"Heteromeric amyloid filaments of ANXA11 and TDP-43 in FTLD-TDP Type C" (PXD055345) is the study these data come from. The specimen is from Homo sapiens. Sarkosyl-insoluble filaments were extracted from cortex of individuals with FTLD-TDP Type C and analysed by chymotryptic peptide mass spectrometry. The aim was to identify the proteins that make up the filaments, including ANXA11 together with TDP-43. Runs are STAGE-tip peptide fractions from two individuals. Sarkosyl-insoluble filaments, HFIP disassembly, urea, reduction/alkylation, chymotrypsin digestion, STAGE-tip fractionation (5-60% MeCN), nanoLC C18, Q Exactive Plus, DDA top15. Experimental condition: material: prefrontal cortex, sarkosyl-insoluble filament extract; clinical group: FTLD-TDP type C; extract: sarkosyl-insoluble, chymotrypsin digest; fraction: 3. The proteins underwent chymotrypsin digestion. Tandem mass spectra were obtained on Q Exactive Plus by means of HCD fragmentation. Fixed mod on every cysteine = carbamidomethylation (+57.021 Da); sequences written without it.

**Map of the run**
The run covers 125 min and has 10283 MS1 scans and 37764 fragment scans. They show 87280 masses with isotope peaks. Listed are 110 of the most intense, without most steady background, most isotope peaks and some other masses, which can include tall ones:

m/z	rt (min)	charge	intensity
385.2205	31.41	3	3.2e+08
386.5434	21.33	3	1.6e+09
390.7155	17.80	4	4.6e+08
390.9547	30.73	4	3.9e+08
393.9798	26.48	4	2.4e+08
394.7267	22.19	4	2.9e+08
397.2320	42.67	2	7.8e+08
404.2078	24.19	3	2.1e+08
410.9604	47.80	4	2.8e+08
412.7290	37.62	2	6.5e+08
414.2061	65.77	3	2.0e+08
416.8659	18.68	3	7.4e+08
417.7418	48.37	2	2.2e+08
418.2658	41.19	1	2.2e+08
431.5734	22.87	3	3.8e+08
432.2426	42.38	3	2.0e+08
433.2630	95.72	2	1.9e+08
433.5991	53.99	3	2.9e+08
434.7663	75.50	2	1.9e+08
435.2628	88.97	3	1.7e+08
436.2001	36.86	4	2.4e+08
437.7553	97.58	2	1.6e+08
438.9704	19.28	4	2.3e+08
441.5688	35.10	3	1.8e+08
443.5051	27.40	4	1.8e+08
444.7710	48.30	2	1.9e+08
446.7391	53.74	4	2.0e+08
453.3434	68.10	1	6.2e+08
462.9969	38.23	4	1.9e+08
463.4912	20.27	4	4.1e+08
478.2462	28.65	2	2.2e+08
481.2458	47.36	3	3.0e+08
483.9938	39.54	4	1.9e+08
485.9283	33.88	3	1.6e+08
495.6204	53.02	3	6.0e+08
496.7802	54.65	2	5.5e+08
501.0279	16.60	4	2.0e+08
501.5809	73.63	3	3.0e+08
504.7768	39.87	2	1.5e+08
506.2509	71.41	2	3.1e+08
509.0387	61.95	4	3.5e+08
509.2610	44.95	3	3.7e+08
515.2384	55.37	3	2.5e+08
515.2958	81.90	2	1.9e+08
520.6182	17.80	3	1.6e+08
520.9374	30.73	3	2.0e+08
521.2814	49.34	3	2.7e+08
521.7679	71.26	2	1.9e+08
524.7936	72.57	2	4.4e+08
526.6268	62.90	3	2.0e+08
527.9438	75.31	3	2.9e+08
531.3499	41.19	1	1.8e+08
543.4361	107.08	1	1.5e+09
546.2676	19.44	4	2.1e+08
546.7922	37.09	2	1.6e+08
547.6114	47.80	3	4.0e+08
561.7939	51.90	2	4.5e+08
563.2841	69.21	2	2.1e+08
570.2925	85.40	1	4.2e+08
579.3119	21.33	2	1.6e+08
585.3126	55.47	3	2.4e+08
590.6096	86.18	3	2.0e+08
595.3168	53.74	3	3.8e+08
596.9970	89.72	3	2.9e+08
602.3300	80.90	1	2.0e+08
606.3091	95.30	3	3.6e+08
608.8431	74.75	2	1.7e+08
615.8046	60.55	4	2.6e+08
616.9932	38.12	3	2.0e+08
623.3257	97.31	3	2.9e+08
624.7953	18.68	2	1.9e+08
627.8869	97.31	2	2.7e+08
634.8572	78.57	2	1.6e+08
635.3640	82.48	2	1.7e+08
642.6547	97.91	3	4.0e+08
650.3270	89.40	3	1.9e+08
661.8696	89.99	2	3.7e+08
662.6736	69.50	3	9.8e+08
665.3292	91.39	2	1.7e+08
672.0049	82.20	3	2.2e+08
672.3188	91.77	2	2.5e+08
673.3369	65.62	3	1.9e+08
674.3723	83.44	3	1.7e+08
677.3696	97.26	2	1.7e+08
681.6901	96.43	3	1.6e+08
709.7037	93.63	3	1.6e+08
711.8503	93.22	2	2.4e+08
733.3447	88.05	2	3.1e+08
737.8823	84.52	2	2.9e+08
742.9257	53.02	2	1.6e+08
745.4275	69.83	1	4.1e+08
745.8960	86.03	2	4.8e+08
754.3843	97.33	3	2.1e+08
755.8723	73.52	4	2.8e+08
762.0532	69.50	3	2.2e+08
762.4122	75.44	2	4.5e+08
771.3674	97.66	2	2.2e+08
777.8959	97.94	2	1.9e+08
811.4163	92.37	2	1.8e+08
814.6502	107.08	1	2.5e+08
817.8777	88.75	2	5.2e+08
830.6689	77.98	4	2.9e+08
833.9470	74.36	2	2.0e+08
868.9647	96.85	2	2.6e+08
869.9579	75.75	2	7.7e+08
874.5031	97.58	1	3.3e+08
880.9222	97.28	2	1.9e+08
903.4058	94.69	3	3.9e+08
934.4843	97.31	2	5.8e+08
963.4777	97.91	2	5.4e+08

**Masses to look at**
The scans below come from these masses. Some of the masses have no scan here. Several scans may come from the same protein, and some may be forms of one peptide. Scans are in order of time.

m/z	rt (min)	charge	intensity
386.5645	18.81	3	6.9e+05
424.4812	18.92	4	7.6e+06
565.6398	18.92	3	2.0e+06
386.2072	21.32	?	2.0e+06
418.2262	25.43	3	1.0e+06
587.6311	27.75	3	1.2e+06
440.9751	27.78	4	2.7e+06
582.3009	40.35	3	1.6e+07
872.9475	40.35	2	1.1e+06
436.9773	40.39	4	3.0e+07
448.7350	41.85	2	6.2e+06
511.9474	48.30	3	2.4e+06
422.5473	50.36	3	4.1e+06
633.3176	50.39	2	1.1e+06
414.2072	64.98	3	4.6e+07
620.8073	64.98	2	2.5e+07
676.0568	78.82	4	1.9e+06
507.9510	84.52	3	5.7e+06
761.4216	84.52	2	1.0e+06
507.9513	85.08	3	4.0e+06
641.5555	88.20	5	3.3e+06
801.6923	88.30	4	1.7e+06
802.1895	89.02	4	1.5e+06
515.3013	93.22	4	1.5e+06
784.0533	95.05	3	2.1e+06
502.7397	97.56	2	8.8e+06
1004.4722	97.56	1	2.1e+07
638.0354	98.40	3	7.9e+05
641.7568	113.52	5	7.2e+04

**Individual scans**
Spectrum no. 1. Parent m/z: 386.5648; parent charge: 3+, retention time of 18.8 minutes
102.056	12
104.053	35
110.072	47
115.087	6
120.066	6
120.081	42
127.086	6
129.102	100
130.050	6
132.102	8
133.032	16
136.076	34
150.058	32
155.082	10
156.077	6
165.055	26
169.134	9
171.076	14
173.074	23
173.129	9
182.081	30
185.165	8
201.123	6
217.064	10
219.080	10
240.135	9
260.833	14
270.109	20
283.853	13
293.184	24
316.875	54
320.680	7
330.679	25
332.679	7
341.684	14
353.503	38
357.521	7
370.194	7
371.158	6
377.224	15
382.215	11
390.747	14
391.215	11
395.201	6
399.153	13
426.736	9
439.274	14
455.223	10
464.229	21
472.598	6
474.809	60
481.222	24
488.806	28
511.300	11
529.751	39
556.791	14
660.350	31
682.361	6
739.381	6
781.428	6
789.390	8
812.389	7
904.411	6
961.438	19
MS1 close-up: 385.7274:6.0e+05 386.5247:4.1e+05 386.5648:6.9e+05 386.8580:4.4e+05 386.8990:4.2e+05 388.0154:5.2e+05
Ranking: no confident match

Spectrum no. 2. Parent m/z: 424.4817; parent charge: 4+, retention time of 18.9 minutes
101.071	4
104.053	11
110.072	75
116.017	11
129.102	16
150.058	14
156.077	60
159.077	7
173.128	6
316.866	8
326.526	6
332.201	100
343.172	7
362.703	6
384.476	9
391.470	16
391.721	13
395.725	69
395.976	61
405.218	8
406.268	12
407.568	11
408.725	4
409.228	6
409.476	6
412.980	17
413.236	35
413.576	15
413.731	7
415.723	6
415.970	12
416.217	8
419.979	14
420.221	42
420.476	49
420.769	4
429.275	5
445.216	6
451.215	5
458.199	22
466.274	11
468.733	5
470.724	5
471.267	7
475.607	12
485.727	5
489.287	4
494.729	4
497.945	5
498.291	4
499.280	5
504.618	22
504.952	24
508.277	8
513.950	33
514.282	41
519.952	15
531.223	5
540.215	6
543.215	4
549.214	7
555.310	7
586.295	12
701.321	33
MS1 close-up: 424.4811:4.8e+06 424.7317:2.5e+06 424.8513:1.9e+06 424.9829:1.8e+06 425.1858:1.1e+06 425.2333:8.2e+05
Ranking:
1) DARDKDSIRRVVQH (confident, 99%)
Fragment assignments:
y1: 156.08
y8³⁺: 332.20
y9²⁺: 555.31
y13⁴⁺: 395.73
b3: 343.17
b4: 458.20
b5: 586.30
b6: 701.32
b10³⁺: 405.22
b12³⁺: 471.27
b13³⁺: 513.95
y8-NH3²⁺: 489.29
a2: 159.08
p-H2O⁴⁺: 419.98
p-NH3⁴⁺: 420.22
imm Q: 101.07
imm H: 110.07
y13⁴⁺ iso1: 395.98
b13³⁺ iso1: 514.28

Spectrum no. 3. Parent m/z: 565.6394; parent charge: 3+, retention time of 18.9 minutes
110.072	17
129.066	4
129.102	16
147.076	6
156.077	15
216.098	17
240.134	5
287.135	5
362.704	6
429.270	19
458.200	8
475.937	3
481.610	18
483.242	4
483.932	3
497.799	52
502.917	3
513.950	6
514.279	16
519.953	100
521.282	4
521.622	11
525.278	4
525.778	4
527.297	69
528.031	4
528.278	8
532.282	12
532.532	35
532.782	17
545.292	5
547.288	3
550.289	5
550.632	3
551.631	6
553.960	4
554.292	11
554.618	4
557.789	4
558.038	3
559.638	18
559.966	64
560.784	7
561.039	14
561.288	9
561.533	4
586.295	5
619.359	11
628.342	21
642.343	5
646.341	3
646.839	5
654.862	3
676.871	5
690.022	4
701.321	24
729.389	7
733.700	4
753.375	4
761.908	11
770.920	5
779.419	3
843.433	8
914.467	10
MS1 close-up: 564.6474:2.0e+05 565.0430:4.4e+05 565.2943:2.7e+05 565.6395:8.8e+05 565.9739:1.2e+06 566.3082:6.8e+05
The same neutral mass as scan 2, in a different charge state and at about the same time. Recurring here: that scan's b4, b5, b6 and y1.
Ranking:
1) DARDKDSIRRVVQH (fairly confident, 90%)
Fragment assignments:
y1: 156.08
y8²⁺: 497.80
y10²⁺: 619.36
y11²⁺: 676.87
y13³⁺: 527.30
b4: 458.20
b5: 586.30
b6: 701.32
b13-NH3²⁺: 761.91
p-H2O³⁺: 559.64
p-NH3³⁺: 559.97
imm H: 110.07

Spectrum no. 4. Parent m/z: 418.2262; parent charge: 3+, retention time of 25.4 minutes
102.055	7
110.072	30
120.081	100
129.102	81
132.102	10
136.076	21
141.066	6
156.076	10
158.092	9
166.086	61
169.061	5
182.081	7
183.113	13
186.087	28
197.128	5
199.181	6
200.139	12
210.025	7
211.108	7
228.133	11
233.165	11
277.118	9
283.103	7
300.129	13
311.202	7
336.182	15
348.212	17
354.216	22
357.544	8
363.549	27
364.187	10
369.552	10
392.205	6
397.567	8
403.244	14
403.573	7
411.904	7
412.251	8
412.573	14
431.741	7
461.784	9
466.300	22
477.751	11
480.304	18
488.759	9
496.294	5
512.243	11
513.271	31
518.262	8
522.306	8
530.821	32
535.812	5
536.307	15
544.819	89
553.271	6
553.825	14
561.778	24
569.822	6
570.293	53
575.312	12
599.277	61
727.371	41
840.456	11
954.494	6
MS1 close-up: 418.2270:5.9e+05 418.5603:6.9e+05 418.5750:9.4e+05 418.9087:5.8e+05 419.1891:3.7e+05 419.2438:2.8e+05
Ranking:
1) LNANIKSSSRY (confident, 99%)
Fragment assignments:
y1: 182.08
y4: 512.24
y5: 599.28
y6: 727.37
y6²⁺: 364.19
y7: 840.46
y8: 954.49
y8²⁺: 477.75
y9²⁺: 513.27
y10²⁺: 570.29
b2: 228.13
y10-NH3²⁺: 561.78
b2-NH3: 211.11
a2: 200.14
internal NAN: 300.13
imm Y: 136.08

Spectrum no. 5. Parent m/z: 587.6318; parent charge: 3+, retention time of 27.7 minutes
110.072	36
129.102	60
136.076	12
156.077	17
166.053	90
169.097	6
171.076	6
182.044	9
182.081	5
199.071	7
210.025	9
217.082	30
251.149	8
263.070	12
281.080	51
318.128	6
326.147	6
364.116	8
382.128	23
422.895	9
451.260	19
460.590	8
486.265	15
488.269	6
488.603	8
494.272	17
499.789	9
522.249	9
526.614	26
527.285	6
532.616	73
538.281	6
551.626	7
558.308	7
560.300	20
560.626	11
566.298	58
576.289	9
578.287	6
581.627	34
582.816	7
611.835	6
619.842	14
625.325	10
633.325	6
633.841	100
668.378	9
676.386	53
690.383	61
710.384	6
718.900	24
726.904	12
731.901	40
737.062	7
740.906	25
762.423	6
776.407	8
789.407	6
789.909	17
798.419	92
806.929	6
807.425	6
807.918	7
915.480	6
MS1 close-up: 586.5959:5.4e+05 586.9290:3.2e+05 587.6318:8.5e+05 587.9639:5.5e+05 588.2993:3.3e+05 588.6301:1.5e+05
Ranking:
1) ITRDKVERMHITDM(ox) (fairly confident, 90%)
Fragment assignments:
y1: 166.05
y2: 281.08
y3: 382.13
b4: 486.27
b8²⁺: 499.79
b10²⁺: 633.84
b11²⁺: 690.38
b12²⁺: 740.91
b13²⁺: 798.42
y2-CH4SO: 217.08
y2-H2O: 263.07
y3-CH4SO: 318.13
y3-H2O: 364.12
b10-NH3²⁺: 625.33
b12-H2O²⁺: 731.90
b13-H2O²⁺: 789.41
b13-NH3²⁺: 789.91
p-CH4SO³⁺: 566.30
p-H2O³⁺: 581.63
internal HI: 251.15
imm H: 110.07

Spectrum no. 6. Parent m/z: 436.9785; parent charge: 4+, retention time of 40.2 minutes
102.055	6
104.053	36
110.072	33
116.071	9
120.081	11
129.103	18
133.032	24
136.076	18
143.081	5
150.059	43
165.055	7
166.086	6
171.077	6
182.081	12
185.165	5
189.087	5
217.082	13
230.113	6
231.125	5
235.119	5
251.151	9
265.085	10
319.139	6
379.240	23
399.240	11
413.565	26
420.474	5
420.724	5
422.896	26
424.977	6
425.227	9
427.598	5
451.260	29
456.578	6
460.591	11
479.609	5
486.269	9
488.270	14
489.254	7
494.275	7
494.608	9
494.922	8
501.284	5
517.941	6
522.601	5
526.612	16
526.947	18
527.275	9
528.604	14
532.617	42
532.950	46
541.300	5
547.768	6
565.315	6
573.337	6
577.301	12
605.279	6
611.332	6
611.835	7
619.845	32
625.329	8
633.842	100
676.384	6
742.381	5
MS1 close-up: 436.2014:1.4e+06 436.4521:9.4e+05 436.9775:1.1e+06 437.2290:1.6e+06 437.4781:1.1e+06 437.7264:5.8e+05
Relative to scan 5, this peptide measures about 15.99 Da lighter. Shared peaks include scan 5's b4 and b10²⁺. Moved by the same mass: that scan's y1 to 150.06, y2 to 265.09.
Ranking:
1) ITRDKVERMHITDM (fairly confident, 85%)
Fragment assignments:
y1: 150.06
y2: 265.09
b4: 486.27
b9²⁺: 565.32
b10²⁺: 633.84
b10³⁺: 422.90
b11³⁺: 460.59
b12³⁺: 494.28
b13³⁺: 532.62
b10-NH3²⁺: 625.33
imm E: 102.06
imm M: 104.05
imm H: 110.07
b12³⁺ iso1: 494.61
b13³⁺ iso1: 532.95

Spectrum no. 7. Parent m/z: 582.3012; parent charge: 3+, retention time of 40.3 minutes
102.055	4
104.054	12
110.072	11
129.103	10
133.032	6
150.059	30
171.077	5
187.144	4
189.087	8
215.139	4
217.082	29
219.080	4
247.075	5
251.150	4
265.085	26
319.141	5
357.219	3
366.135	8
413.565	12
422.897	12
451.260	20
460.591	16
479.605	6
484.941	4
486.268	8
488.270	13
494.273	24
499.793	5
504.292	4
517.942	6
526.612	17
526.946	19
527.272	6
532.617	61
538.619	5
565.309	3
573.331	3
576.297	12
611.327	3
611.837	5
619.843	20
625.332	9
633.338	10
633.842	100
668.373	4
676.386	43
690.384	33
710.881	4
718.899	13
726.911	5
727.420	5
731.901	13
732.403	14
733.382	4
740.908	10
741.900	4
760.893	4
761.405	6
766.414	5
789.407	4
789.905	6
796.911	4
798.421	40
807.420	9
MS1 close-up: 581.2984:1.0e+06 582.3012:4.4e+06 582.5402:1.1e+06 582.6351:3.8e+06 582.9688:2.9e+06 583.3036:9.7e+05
Same neutral mass as scan 6, at another charge and at about the same time. The peaks in common include that scan's b4, b9²⁺, b10²⁺, y1 and y2.
Ranking:
1) ITRDKVERMHITDM (confident, 99%)
Fragment assignments:
y1: 150.06
y2: 265.09
y3: 366.14
b2: 215.14
b4: 486.27
b6²⁺: 357.22
b8²⁺: 499.79
b9²⁺: 565.31
b10²⁺: 633.84
b11²⁺: 690.38
b12²⁺: 740.91
b13²⁺: 798.42
y2-H2O: 247.08
b10-NH3²⁺: 625.33
b12-H2O²⁺: 731.90
b13-NH3²⁺: 789.91
a2: 187.14
p-H2O³⁺: 576.30
internal TD-CO: 189.09
internal TD: 217.08
internal HI: 251.15
imm E: 102.06
imm M: 104.05
imm H: 110.07
b12-H2O²⁺ iso1: 732.40

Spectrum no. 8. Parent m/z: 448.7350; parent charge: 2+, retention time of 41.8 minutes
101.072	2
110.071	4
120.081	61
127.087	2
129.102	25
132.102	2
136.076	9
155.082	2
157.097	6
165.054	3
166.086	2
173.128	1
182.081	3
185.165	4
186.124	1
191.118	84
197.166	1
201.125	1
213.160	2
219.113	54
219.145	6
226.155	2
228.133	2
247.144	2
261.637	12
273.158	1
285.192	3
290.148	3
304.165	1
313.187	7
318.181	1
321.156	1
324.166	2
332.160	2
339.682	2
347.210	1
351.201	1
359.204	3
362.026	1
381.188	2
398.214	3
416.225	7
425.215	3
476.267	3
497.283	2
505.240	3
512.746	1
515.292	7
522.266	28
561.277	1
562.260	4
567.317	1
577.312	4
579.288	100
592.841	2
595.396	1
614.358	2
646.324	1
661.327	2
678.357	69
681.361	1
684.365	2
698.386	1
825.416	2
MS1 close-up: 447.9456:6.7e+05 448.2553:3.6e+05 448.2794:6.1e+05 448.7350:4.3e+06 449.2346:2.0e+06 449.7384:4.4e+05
Ranking:
1) AFVGPSRY (confident, 99%)
Fragment assignments:
y1: 182.08
y3: 425.22
y4: 522.27
y4²⁺: 261.64
y5: 579.29
y5²⁺: 290.15
y6: 678.36
y6²⁺: 339.68
b2: 219.11
b3: 318.18
y2-NH3: 321.16
y4-NH3: 505.24
y5-H2O: 561.28
y5-NH3: 562.26
y6-NH3: 661.33
a2: 191.12
internal GP-CO: 127.09
internal VG-CO: 129.10
internal GP: 155.08
internal VG: 157.10
internal FV: 247.14
internal FVG: 304.17
internal GPSR: 398.21
imm F: 120.08
imm Y: 136.08

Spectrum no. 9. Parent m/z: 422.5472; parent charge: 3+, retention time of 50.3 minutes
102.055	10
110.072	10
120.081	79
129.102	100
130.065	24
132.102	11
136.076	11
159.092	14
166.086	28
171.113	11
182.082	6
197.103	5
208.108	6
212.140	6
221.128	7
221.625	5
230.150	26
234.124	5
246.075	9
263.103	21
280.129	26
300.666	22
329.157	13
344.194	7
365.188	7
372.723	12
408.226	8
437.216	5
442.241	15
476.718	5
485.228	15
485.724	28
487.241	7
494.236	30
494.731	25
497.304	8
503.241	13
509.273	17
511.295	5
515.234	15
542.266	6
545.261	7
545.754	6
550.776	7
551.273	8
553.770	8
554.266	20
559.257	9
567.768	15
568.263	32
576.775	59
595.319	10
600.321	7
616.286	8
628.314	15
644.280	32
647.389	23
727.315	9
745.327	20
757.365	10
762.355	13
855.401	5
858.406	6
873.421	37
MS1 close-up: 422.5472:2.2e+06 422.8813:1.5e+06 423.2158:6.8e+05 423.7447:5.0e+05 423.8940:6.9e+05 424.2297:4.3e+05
Ranking:
1) IGRDWETKNF (confident, 99%)
Fragment assignments:
y1: 166.09
y2: 280.13
y3: 408.23
y4: 509.27
y9²⁺: 576.78
b2: 171.11
b4: 442.24
b4²⁺: 221.63
b5: 628.31
b6: 757.37
b7: 858.41
b9²⁺: 550.78
y2-NH3: 263.10
y9-H2O²⁺: 567.77
y9-NH3²⁺: 568.26
b9-NH3²⁺: 542.27
a5: 600.32
internal GRD: 329.16
internal TKN: 344.19
internal GRDW: 515.23
imm E: 102.06
imm F: 120.08
imm W: 159.09
b9²⁺ iso1: 551.27

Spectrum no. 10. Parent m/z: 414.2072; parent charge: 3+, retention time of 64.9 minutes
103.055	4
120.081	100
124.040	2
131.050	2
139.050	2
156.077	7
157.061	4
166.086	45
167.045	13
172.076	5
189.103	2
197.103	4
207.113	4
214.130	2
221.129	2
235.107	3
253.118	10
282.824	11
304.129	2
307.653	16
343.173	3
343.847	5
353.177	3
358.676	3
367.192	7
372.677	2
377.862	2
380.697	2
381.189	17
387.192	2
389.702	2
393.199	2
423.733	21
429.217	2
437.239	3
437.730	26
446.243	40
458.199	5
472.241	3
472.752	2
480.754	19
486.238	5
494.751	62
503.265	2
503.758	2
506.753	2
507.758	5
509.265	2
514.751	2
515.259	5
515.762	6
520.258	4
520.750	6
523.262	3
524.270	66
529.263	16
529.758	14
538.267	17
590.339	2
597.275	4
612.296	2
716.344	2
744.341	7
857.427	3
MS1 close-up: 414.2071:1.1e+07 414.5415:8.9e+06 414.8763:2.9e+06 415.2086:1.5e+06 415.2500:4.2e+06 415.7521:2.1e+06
Ranking:
1) GREDRFLNSF (confident, 99%)
Fragment assignments:
y1: 166.09
y2: 253.12
b2: 214.13
b3: 343.17
b4: 458.20
b5²⁺: 307.65
b6²⁺: 381.19
b7²⁺: 437.73
b8²⁺: 494.75
b9²⁺: 538.27
y2-H2O: 235.11
b2-NH3: 197.10
b5-NH3: 597.28
b6-NH3: 744.34
b6-NH3²⁺: 372.68
b7-NH3: 857.43
b7-NH3²⁺: 429.22
b8-NH3²⁺: 486.24
b9-H2O²⁺: 529.26
b9-NH3²⁺: 529.76
imm F: 120.08

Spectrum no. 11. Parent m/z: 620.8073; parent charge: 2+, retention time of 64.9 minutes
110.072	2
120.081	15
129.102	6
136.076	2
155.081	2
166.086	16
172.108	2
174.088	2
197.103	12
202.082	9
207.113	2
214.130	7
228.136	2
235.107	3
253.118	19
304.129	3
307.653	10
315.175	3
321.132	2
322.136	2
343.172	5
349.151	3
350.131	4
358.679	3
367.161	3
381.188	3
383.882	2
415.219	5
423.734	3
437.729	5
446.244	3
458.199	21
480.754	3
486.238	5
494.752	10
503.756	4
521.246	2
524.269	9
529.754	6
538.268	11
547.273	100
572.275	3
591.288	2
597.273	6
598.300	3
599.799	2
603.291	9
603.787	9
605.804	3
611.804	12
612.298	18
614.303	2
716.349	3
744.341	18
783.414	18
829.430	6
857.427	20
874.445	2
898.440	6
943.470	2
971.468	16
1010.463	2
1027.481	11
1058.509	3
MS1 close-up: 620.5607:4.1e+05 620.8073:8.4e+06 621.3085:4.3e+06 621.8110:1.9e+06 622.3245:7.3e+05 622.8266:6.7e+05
Same neutral mass as scan 10, in a different charge state and at about the same time. Shared peaks include that scan's b4, b5²⁺, b6²⁺, b7²⁺, b8²⁺, b9²⁺, y1 and y2.
Ranking:
1) GREDRFLNSF (confident, 99%)
Fragment assignments:
y1: 166.09
y2: 253.12
y3: 367.16
y6: 783.41
y7: 898.44
y8: 1027.48
b2: 214.13
b3: 343.17
b4: 458.20
b5: 614.30
b5²⁺: 307.65
b6²⁺: 381.19
b7: 874.45
b7²⁺: 437.73
b8²⁺: 494.75
b9²⁺: 538.27
y2-H2O: 235.11
y3-H2O: 349.15
y3-NH3: 350.13
y8-NH3: 1010.46
b2-NH3: 197.10
b5-NH3: 597.27
b6-NH3: 744.34
b7-NH3: 857.43
b8-NH3: 971.47
b8-NH3²⁺: 486.24
b9-NH3: 1058.51
b9-NH3²⁺: 529.75
a3: 315.18
p-H2O²⁺: 611.80
p-NH3²⁺: 612.30
internal NS-CO: 174.09
internal NS: 202.08
internal LN: 228.14
imm F: 120.08

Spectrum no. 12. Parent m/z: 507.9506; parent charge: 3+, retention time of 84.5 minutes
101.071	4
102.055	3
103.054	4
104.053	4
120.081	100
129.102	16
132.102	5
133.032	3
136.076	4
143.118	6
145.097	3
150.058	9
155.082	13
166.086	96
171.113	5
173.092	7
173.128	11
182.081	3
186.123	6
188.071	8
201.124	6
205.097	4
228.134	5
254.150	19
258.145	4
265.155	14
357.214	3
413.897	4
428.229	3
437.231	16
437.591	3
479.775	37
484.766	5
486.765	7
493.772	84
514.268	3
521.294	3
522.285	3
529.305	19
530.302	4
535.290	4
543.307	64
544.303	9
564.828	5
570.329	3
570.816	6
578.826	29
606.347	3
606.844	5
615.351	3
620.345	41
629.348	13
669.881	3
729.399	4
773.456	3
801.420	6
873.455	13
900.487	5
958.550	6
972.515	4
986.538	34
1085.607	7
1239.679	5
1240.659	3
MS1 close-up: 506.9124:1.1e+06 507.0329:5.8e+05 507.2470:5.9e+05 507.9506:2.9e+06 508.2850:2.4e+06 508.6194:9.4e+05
Ranking:
1) GKGGRSSVSGIVATVF (confident, 99%)
Fragment assignments:
y1: 166.09
y2: 265.16
b2: 186.12
b8: 729.40
b10: 873.46
b10²⁺: 437.23
b11: 986.54
b11²⁺: 493.77
b12: 1085.61
b13²⁺: 578.83
b14²⁺: 629.35
b10-H2O²⁺: 428.23
b11-H2O²⁺: 484.77
b14-H2O: 1239.68
b14-NH3: 1240.66
b14-H2O²⁺: 620.35
b15-H2O²⁺: 669.88
a11: 958.55
internal GI-CO: 143.12
internal AT-CO: 145.10
internal AT-H2O: 155.08
internal GI: 171.11
internal AT: 173.09
internal TV-CO: 173.13
internal TV: 201.12
internal SGI: 258.15
internal VSGI: 357.21
imm F: 120.08

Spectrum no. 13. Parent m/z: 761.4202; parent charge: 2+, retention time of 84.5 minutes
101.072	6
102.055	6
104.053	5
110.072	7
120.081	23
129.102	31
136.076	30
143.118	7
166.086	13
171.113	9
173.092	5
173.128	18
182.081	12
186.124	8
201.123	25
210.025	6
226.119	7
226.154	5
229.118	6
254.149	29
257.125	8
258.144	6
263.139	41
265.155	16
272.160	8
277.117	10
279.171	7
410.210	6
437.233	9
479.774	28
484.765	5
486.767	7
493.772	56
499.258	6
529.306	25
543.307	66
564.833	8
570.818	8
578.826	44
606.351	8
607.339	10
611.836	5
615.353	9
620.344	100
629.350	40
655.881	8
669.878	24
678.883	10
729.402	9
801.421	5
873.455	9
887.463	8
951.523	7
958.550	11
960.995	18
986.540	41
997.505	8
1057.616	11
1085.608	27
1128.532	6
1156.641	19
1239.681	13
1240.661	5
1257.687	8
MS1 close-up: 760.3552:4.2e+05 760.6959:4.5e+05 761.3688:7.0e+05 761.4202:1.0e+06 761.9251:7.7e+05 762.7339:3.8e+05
Same neutral mass as scan 12, at another charge and at about the same time. Recurring here: that scan's b10, b11, b11²⁺, b12, b13²⁺, b14²⁺, y1 and y2.
Ranking:
1) GKGGRSSVSGIVATVF (confident, 98%)
Fragment assignments:
y1: 166.09
y2: 265.16
b2: 186.12
b8: 729.40
b10: 873.46
b11: 986.54
b11²⁺: 493.77
b12: 1085.61
b13: 1156.64
b13²⁺: 578.83
b14: 1257.69
b14²⁺: 629.35
b15²⁺: 678.88
b3-NH3: 226.12
b11-H2O²⁺: 484.77
b14-H2O: 1239.68
b14-NH3: 1240.66
b14-H2O²⁺: 620.34
b15-H2O²⁺: 669.88
a11: 958.55
a12: 1057.62
internal GI-CO: 143.12
internal GI: 171.11
internal AT: 173.09
internal TV-CO: 173.13
internal TV: 201.12
internal VAT-H2O: 254.15
internal SGI: 258.14
internal VAT: 272.16
imm F: 120.08

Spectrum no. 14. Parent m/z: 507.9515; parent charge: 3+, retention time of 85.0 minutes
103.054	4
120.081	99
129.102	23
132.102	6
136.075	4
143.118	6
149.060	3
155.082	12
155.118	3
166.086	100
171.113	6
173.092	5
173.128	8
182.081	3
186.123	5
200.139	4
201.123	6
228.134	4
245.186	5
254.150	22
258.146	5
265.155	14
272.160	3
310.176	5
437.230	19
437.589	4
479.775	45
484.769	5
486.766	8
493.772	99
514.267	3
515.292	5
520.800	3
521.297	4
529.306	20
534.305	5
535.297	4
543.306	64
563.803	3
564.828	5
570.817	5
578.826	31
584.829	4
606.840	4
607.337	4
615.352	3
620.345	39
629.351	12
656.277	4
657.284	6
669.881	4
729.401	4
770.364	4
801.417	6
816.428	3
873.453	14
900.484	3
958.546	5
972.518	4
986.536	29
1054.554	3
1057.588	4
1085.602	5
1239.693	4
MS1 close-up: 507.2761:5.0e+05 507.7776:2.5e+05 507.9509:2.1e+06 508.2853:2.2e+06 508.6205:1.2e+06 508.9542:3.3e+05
Same precursor as scan 12. Recurring here: scan 12's b10²⁺, b11, b11²⁺, b12, b13²⁺, b14²⁺, y1 and y2.
Ranking:
1) GKGGRSSVSGIVATVF (confident, 99%)
Fragment assignments:
y1: 166.09
y2: 265.16
b2: 186.12
b8: 729.40
b9: 816.43
b10: 873.45
b10²⁺: 437.23
b11: 986.54
b11²⁺: 493.77
b12: 1085.60
b13²⁺: 578.83
b14²⁺: 629.35
b11-H2O²⁺: 484.77
b12-H2O²⁺: 534.31
b14-H2O²⁺: 620.35
b15-H2O²⁺: 669.88
a11: 958.55
internal GI-CO: 143.12
internal AT-H2O: 155.08
internal GI: 171.11
internal AT: 173.09
internal TV-CO: 173.13
internal TV: 201.12
internal VAT-H2O: 254.15
internal SGI: 258.15
internal VAT: 272.16
imm F: 120.08

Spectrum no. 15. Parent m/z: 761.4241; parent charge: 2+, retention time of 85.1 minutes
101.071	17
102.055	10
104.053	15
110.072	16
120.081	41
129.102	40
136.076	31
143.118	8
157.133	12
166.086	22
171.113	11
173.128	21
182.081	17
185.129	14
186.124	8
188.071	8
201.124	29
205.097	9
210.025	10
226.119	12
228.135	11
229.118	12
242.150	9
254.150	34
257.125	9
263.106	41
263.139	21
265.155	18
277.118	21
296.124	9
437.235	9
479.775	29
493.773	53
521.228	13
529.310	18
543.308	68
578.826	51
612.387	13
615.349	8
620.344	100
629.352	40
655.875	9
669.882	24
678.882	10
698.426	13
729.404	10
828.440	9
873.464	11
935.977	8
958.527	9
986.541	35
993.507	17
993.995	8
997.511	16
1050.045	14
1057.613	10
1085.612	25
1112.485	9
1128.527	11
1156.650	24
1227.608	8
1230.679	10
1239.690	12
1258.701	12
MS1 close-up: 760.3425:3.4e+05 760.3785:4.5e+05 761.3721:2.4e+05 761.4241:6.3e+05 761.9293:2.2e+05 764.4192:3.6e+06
The same neutral mass as scan 14, in a different charge state and at about the same time. Recurring here: scan 14's b10, b11, b11²⁺, b12, b13²⁺, b14²⁺, y1 and y2.
Ranking:
1) GKGGRSSVSGIVATVF (confident, 98%)
Fragment assignments:
y1: 166.09
y2: 265.16
y4: 437.24
b2: 186.12
b6: 543.31
b8: 729.40
b10: 873.46
b11: 986.54
b11²⁺: 493.77
b12: 1085.61
b13: 1156.65
b13²⁺: 578.83
b14²⁺: 629.35
b15²⁺: 678.88
b3-NH3: 226.12
b14-H2O: 1239.69
b14-H2O²⁺: 620.34
b15-H2O²⁺: 669.88
a12: 1057.61
internal GI-CO: 143.12
internal GI: 171.11
internal TV-CO: 173.13
internal TV: 201.12
imm F: 120.08

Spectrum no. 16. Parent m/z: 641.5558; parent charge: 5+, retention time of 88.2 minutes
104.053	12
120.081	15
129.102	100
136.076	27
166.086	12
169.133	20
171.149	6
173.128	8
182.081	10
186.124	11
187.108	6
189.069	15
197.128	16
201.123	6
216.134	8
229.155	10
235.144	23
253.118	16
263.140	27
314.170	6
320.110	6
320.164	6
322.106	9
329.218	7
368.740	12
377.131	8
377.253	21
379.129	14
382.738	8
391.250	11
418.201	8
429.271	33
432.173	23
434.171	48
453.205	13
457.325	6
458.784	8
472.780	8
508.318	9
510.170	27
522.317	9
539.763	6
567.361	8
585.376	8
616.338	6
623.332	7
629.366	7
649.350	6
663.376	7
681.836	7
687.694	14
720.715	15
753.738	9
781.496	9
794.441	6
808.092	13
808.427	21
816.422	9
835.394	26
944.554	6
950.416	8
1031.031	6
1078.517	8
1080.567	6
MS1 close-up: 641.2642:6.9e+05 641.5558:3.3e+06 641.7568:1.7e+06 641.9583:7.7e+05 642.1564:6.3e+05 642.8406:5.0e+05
Ranking:
1) KTVKQPVYVVDVSKGIVNAVKDPDANGKSF at M+1 (confident, 99%)
Fragment assignments:
y1: 166.09
y2: 253.12
y8: 835.39
y8²⁺: 418.20
y9: 950.42
y10: 1078.52
y10²⁺: 539.76
y13²⁺: 681.84
y16²⁺: 816.42
y19³⁺: 649.35
y20²⁺: 1031.03
y20³⁺: 687.69
y21²⁺: 1080.57
y21³⁺: 720.72
y22³⁺: 753.74
y23³⁺: 808.09
b3: 329.22
b5: 585.38
b7: 781.50
b7²⁺: 391.25
b8: 944.55
b8²⁺: 472.78
b9²⁺: 522.32
b11²⁺: 629.37
b5-H2O: 567.36
b7-NH3²⁺: 382.74
internal VVD: 314.17
imm F: 120.08
imm Y: 136.08
y23³⁺ iso1: 808.43

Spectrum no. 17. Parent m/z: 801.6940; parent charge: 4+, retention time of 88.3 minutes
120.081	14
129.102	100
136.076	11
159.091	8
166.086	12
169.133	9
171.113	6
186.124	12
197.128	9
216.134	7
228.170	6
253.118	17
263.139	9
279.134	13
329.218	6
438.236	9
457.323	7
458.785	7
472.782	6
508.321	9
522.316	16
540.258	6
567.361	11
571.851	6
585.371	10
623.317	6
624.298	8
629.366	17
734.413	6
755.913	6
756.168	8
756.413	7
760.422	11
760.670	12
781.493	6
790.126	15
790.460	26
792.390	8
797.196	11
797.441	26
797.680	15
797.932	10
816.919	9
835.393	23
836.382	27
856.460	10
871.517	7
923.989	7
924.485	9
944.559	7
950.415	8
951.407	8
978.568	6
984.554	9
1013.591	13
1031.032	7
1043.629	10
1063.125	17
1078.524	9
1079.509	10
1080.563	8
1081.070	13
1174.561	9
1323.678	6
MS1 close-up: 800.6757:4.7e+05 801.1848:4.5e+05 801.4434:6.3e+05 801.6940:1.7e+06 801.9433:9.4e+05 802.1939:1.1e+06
Ranking:
1) KTVKQPVYVVDVSKGIVNAVKDPDANGKSF at M+1 (fairly confident, 85%)
2) KTVKQPVYVVDVSKGIVNAVKDPDAN(deam)GKSF (doubtful, 15%)
Either deamidation, or the instrument picked a heavier isotope.
Fragment assignments (best match):
y1: 166.09
y2: 253.12
y4: 438.24
y6: 623.32
y8: 835.39
y9: 950.42
y10: 1078.52
y18²⁺: 923.99
y20²⁺: 1031.03
y21²⁺: 1080.56
b3: 329.22
b5: 585.37
b7: 781.49
b8: 944.56
b8²⁺: 472.78
b9: 1043.63
b9²⁺: 522.32
b10²⁺: 571.85
b11²⁺: 629.37
b16²⁺: 871.52
b19²⁺: 1013.59
b20²⁺: 1063.13
b22³⁺: 790.13
b5-H2O: 567.36
imm F: 120.08
imm Y: 136.08
b22³⁺ iso1: 790.46
y18²⁺ iso1: 924.49
y21²⁺ iso1: 1081.07

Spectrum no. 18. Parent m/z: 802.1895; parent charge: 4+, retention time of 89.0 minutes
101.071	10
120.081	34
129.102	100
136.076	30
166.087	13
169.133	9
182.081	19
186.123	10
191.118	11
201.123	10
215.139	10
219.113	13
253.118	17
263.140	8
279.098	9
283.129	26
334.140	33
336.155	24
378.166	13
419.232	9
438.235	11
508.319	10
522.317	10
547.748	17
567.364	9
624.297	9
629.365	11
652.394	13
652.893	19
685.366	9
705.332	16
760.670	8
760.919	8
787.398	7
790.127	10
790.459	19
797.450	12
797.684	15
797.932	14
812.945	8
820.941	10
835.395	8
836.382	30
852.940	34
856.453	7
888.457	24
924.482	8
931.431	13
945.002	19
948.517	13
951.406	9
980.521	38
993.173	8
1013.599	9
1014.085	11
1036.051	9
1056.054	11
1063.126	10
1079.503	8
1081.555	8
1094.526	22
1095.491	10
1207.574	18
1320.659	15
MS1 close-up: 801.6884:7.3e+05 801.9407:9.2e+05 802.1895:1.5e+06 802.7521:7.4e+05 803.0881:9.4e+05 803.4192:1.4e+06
Ranking:
1) KTVKQPVYVVDVSKGIVNAVKDPDAN(deam)GKSF at M+2 (fairly confident, 90%)
Fragment assignments:
y1: 166.09
y2: 253.12
y4: 438.24
y6: 624.30
y8: 836.38
y9: 951.41
y10: 1079.50
y18²⁺: 924.48
b9²⁺: 522.32
b11²⁺: 629.37
b19²⁺: 1013.60
b20²⁺: 1063.13
b22³⁺: 790.13
b5-H2O: 567.36
imm Q: 101.07
imm F: 120.08
imm Y: 136.08
b22³⁺ iso1: 790.46

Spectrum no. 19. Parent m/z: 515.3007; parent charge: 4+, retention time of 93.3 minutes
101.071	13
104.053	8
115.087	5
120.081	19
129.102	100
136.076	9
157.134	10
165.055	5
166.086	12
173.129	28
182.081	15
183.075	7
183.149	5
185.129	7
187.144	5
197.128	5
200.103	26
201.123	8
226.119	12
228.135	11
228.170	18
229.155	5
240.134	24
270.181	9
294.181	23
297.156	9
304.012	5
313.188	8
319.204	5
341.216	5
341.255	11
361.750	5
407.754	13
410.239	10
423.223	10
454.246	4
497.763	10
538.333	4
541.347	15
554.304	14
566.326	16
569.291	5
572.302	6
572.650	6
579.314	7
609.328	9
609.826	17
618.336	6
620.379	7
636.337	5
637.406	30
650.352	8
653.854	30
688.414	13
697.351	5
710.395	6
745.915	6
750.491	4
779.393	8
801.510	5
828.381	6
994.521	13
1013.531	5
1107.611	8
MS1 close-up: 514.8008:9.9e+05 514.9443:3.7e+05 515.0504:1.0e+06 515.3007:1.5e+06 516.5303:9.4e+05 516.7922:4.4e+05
Ranking:
1) VKIPQAIAQLSKEAGVEKF at M+2 (confident, 99%)
Fragment assignments:
y1: 166.09
y2: 294.18
y3: 423.22
y5: 579.31
y6: 650.35
y7: 779.39
y8²⁺: 454.25
y9: 994.52
y9²⁺: 497.76
y10: 1107.61
y10²⁺: 554.30
y11²⁺: 618.34
y12²⁺: 653.85
y13²⁺: 710.40
y14²⁺: 745.92
y16³⁺: 572.65
b2: 228.17
b3: 341.26
b6: 637.41
b6²⁺: 319.20
b7: 750.49
y11-H2O²⁺: 609.33
y11-NH3²⁺: 609.83
b6-NH3: 620.38
internal AGV: 228.14
internal PQA: 297.16
internal QAI: 313.19
internal IPQA: 410.24
imm Q: 101.07
imm F: 120.08

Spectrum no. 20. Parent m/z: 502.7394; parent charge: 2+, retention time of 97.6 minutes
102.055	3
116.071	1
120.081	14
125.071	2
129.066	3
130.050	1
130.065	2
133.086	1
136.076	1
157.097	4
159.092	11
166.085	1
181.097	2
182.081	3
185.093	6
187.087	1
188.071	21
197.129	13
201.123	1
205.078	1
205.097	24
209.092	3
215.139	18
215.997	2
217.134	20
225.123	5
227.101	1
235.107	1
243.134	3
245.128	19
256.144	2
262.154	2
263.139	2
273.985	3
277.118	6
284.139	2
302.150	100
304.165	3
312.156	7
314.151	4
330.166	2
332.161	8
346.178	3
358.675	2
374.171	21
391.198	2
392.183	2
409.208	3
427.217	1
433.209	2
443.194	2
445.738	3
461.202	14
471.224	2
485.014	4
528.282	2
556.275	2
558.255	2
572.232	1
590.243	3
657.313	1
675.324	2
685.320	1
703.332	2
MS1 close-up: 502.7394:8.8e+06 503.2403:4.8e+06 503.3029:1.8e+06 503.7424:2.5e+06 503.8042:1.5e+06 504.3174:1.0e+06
Ranking:
1) EISPFEPW (confident, 99%)
Fragment assignments:
y1: 205.10
y2: 302.15
b2: 243.13
b3: 330.17
b4: 427.22
b6: 703.33
y1-H2O: 187.09
y2-H2O: 284.14
b2-H2O: 225.12
b3-H2O: 312.16
b4-H2O: 409.21
b5-H2O: 556.28
b6-H2O: 685.32
a1: 102.06
a2: 215.14
internal SP-CO: 157.10
internal SP: 185.09
internal IS: 201.12
internal EP-H2O: 209.09
internal PF-CO: 217.13
internal EP: 227.10
internal PF: 245.13
internal FE: 277.12
internal SPF-H2O: 314.15
internal SPF: 332.16
internal PFE: 374.17
internal SPFE: 461.20
internal PFEP: 471.22
imm F: 120.08
imm W: 159.09

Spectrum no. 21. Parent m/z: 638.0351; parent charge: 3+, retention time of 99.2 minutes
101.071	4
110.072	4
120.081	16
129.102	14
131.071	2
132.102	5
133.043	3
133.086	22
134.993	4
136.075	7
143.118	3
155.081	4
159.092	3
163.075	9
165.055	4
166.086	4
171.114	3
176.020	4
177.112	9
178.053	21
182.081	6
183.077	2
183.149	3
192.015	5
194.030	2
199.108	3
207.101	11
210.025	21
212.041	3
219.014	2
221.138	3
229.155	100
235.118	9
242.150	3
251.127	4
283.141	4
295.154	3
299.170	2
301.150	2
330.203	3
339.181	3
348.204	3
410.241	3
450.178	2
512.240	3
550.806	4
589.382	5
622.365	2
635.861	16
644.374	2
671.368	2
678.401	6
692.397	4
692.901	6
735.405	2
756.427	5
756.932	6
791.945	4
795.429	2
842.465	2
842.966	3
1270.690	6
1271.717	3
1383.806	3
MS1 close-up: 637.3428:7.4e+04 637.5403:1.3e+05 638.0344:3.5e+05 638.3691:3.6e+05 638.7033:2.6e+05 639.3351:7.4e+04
Ranking:
1) KLPHLPGLEDLGIQATPL (fairly confident, 90%)
Fragment assignments:
y1: 132.10
y2: 229.16
y3: 330.20
b5: 589.38
b10²⁺: 550.81
b12: 1270.69
b12²⁺: 635.86
b13: 1383.81
b13²⁺: 692.40
b14²⁺: 756.43
b15²⁺: 791.95
b16²⁺: 842.47
internal QAT-H2O: 283.14
internal GIQ: 299.17
internal QAT: 301.15
internal LPH: 348.20
imm Q: 101.07
imm H: 110.07
b13²⁺ iso1: 692.90
b14²⁺ iso1: 756.93
b16²⁺ iso1: 842.97

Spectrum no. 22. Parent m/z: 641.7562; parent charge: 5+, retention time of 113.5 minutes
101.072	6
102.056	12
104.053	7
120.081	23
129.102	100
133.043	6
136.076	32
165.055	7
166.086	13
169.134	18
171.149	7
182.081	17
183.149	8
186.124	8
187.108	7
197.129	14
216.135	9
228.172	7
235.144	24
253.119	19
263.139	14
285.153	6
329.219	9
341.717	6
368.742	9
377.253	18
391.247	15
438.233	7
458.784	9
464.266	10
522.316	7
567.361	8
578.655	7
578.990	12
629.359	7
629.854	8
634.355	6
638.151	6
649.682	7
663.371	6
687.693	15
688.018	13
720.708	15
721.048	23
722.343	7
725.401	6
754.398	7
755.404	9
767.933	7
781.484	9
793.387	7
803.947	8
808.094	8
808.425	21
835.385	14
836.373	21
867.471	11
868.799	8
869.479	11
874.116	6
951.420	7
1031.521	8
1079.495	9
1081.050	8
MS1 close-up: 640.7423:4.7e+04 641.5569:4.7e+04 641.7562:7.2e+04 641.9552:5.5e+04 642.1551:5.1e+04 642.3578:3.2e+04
Ranking:
1) KTVKQPVYVVDVSKGIVNAVKDPDAN(deam)GKSF at M+1 (fairly confident, 85%)
Fragment assignments:
y1: 166.09
y2: 253.12
y4: 438.23
y8: 836.37
y9: 951.42
y10: 1079.50
y19³⁺: 649.68
y20²⁺: 1031.52
y20³⁺: 688.02
y21²⁺: 1081.05
y21³⁺: 721.05
y23³⁺: 808.43
b3: 329.22
b6²⁺: 341.72
b7: 781.48
b7²⁺: 391.25
b9²⁺: 522.32
b11²⁺: 629.36
b5-H2O: 567.36
b8-NH3²⁺: 464.27
p-NH3⁵⁺: 638.15
internal VNA: 285.15
imm Q: 101.07
imm F: 120.08
imm Y: 136.08

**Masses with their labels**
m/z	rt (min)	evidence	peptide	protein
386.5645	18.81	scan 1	unknown	-
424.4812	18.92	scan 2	DARDKDSIRRVVQH	NDUFA9
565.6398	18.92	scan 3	DARDKDSIRRVVQH	NDUFA9
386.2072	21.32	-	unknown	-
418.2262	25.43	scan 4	LNANIKSSSRY	NDUFA9
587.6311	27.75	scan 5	ITRDKVERMHITDM(ox)	NDUFA9
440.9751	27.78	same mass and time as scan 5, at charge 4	ITRDKVERMHITDM(ox)	NDUFA9
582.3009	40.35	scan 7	ITRDKVERMHITDM	NDUFA9
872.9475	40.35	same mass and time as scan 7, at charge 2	ITRDKVERMHITDM	NDUFA9
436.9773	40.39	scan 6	ITRDKVERMHITDM	NDUFA9
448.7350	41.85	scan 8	AFVGPSRY	NDUFA9
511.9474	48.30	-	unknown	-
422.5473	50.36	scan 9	IGRDWETKNF	NDUFA9
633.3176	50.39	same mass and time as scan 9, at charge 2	IGRDWETKNF	NDUFA9
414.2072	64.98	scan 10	GREDRFLNSF	NDUFA9
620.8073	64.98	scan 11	GREDRFLNSF	NDUFA9
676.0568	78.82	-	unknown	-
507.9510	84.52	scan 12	GKGGRSSVSGIVATVF	NDUFA9
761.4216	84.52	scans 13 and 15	GKGGRSSVSGIVATVF	NDUFA9
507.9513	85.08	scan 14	GKGGRSSVSGIVATVF	NDUFA9
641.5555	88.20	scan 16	KTVKQPVYVVDVSKGIVNAVKDPDANGKSF at M+1	NDUFA9
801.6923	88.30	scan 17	KTVKQPVYVVDVSKGIVNAVKDPDANGKSF at M+1	NDUFA9
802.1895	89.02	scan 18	KTVKQPVYVVDVSKGIVNAVKDPDAN(deam)GKSF at M+2	NDUFA9
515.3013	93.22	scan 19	VKIPQAIAQLSKEAGVEKF at M+2	NDUFA9
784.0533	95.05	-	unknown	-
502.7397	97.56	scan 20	EISPFEPW	NDUFA9
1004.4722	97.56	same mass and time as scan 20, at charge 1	EISPFEPW	NDUFA9
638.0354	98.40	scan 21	KLPHLPGLEDLGIQATPL	NDUFA9
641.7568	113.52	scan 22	KTVKQPVYVVDVSKGIVNAVKDPDAN(deam)GKSF at M+1	NDUFA9

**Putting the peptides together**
- Scans 2, 3, 4, 5, 6, 7, 8, 9, 10, 11, 12, 13, 14, 15, 16, 17, 18, 19, 20, 21 and 22: 11 peptides of NADH dehydrogenase [ubiquinone] 1 alpha subcomplex subunit 9, mitochondrial (NDUFA9, Q16795). These scans cover residues 44-59, 109-122, 130-139, 146-164, 170-180, 208-217, 234-271 and 306-345 of its 377 residues.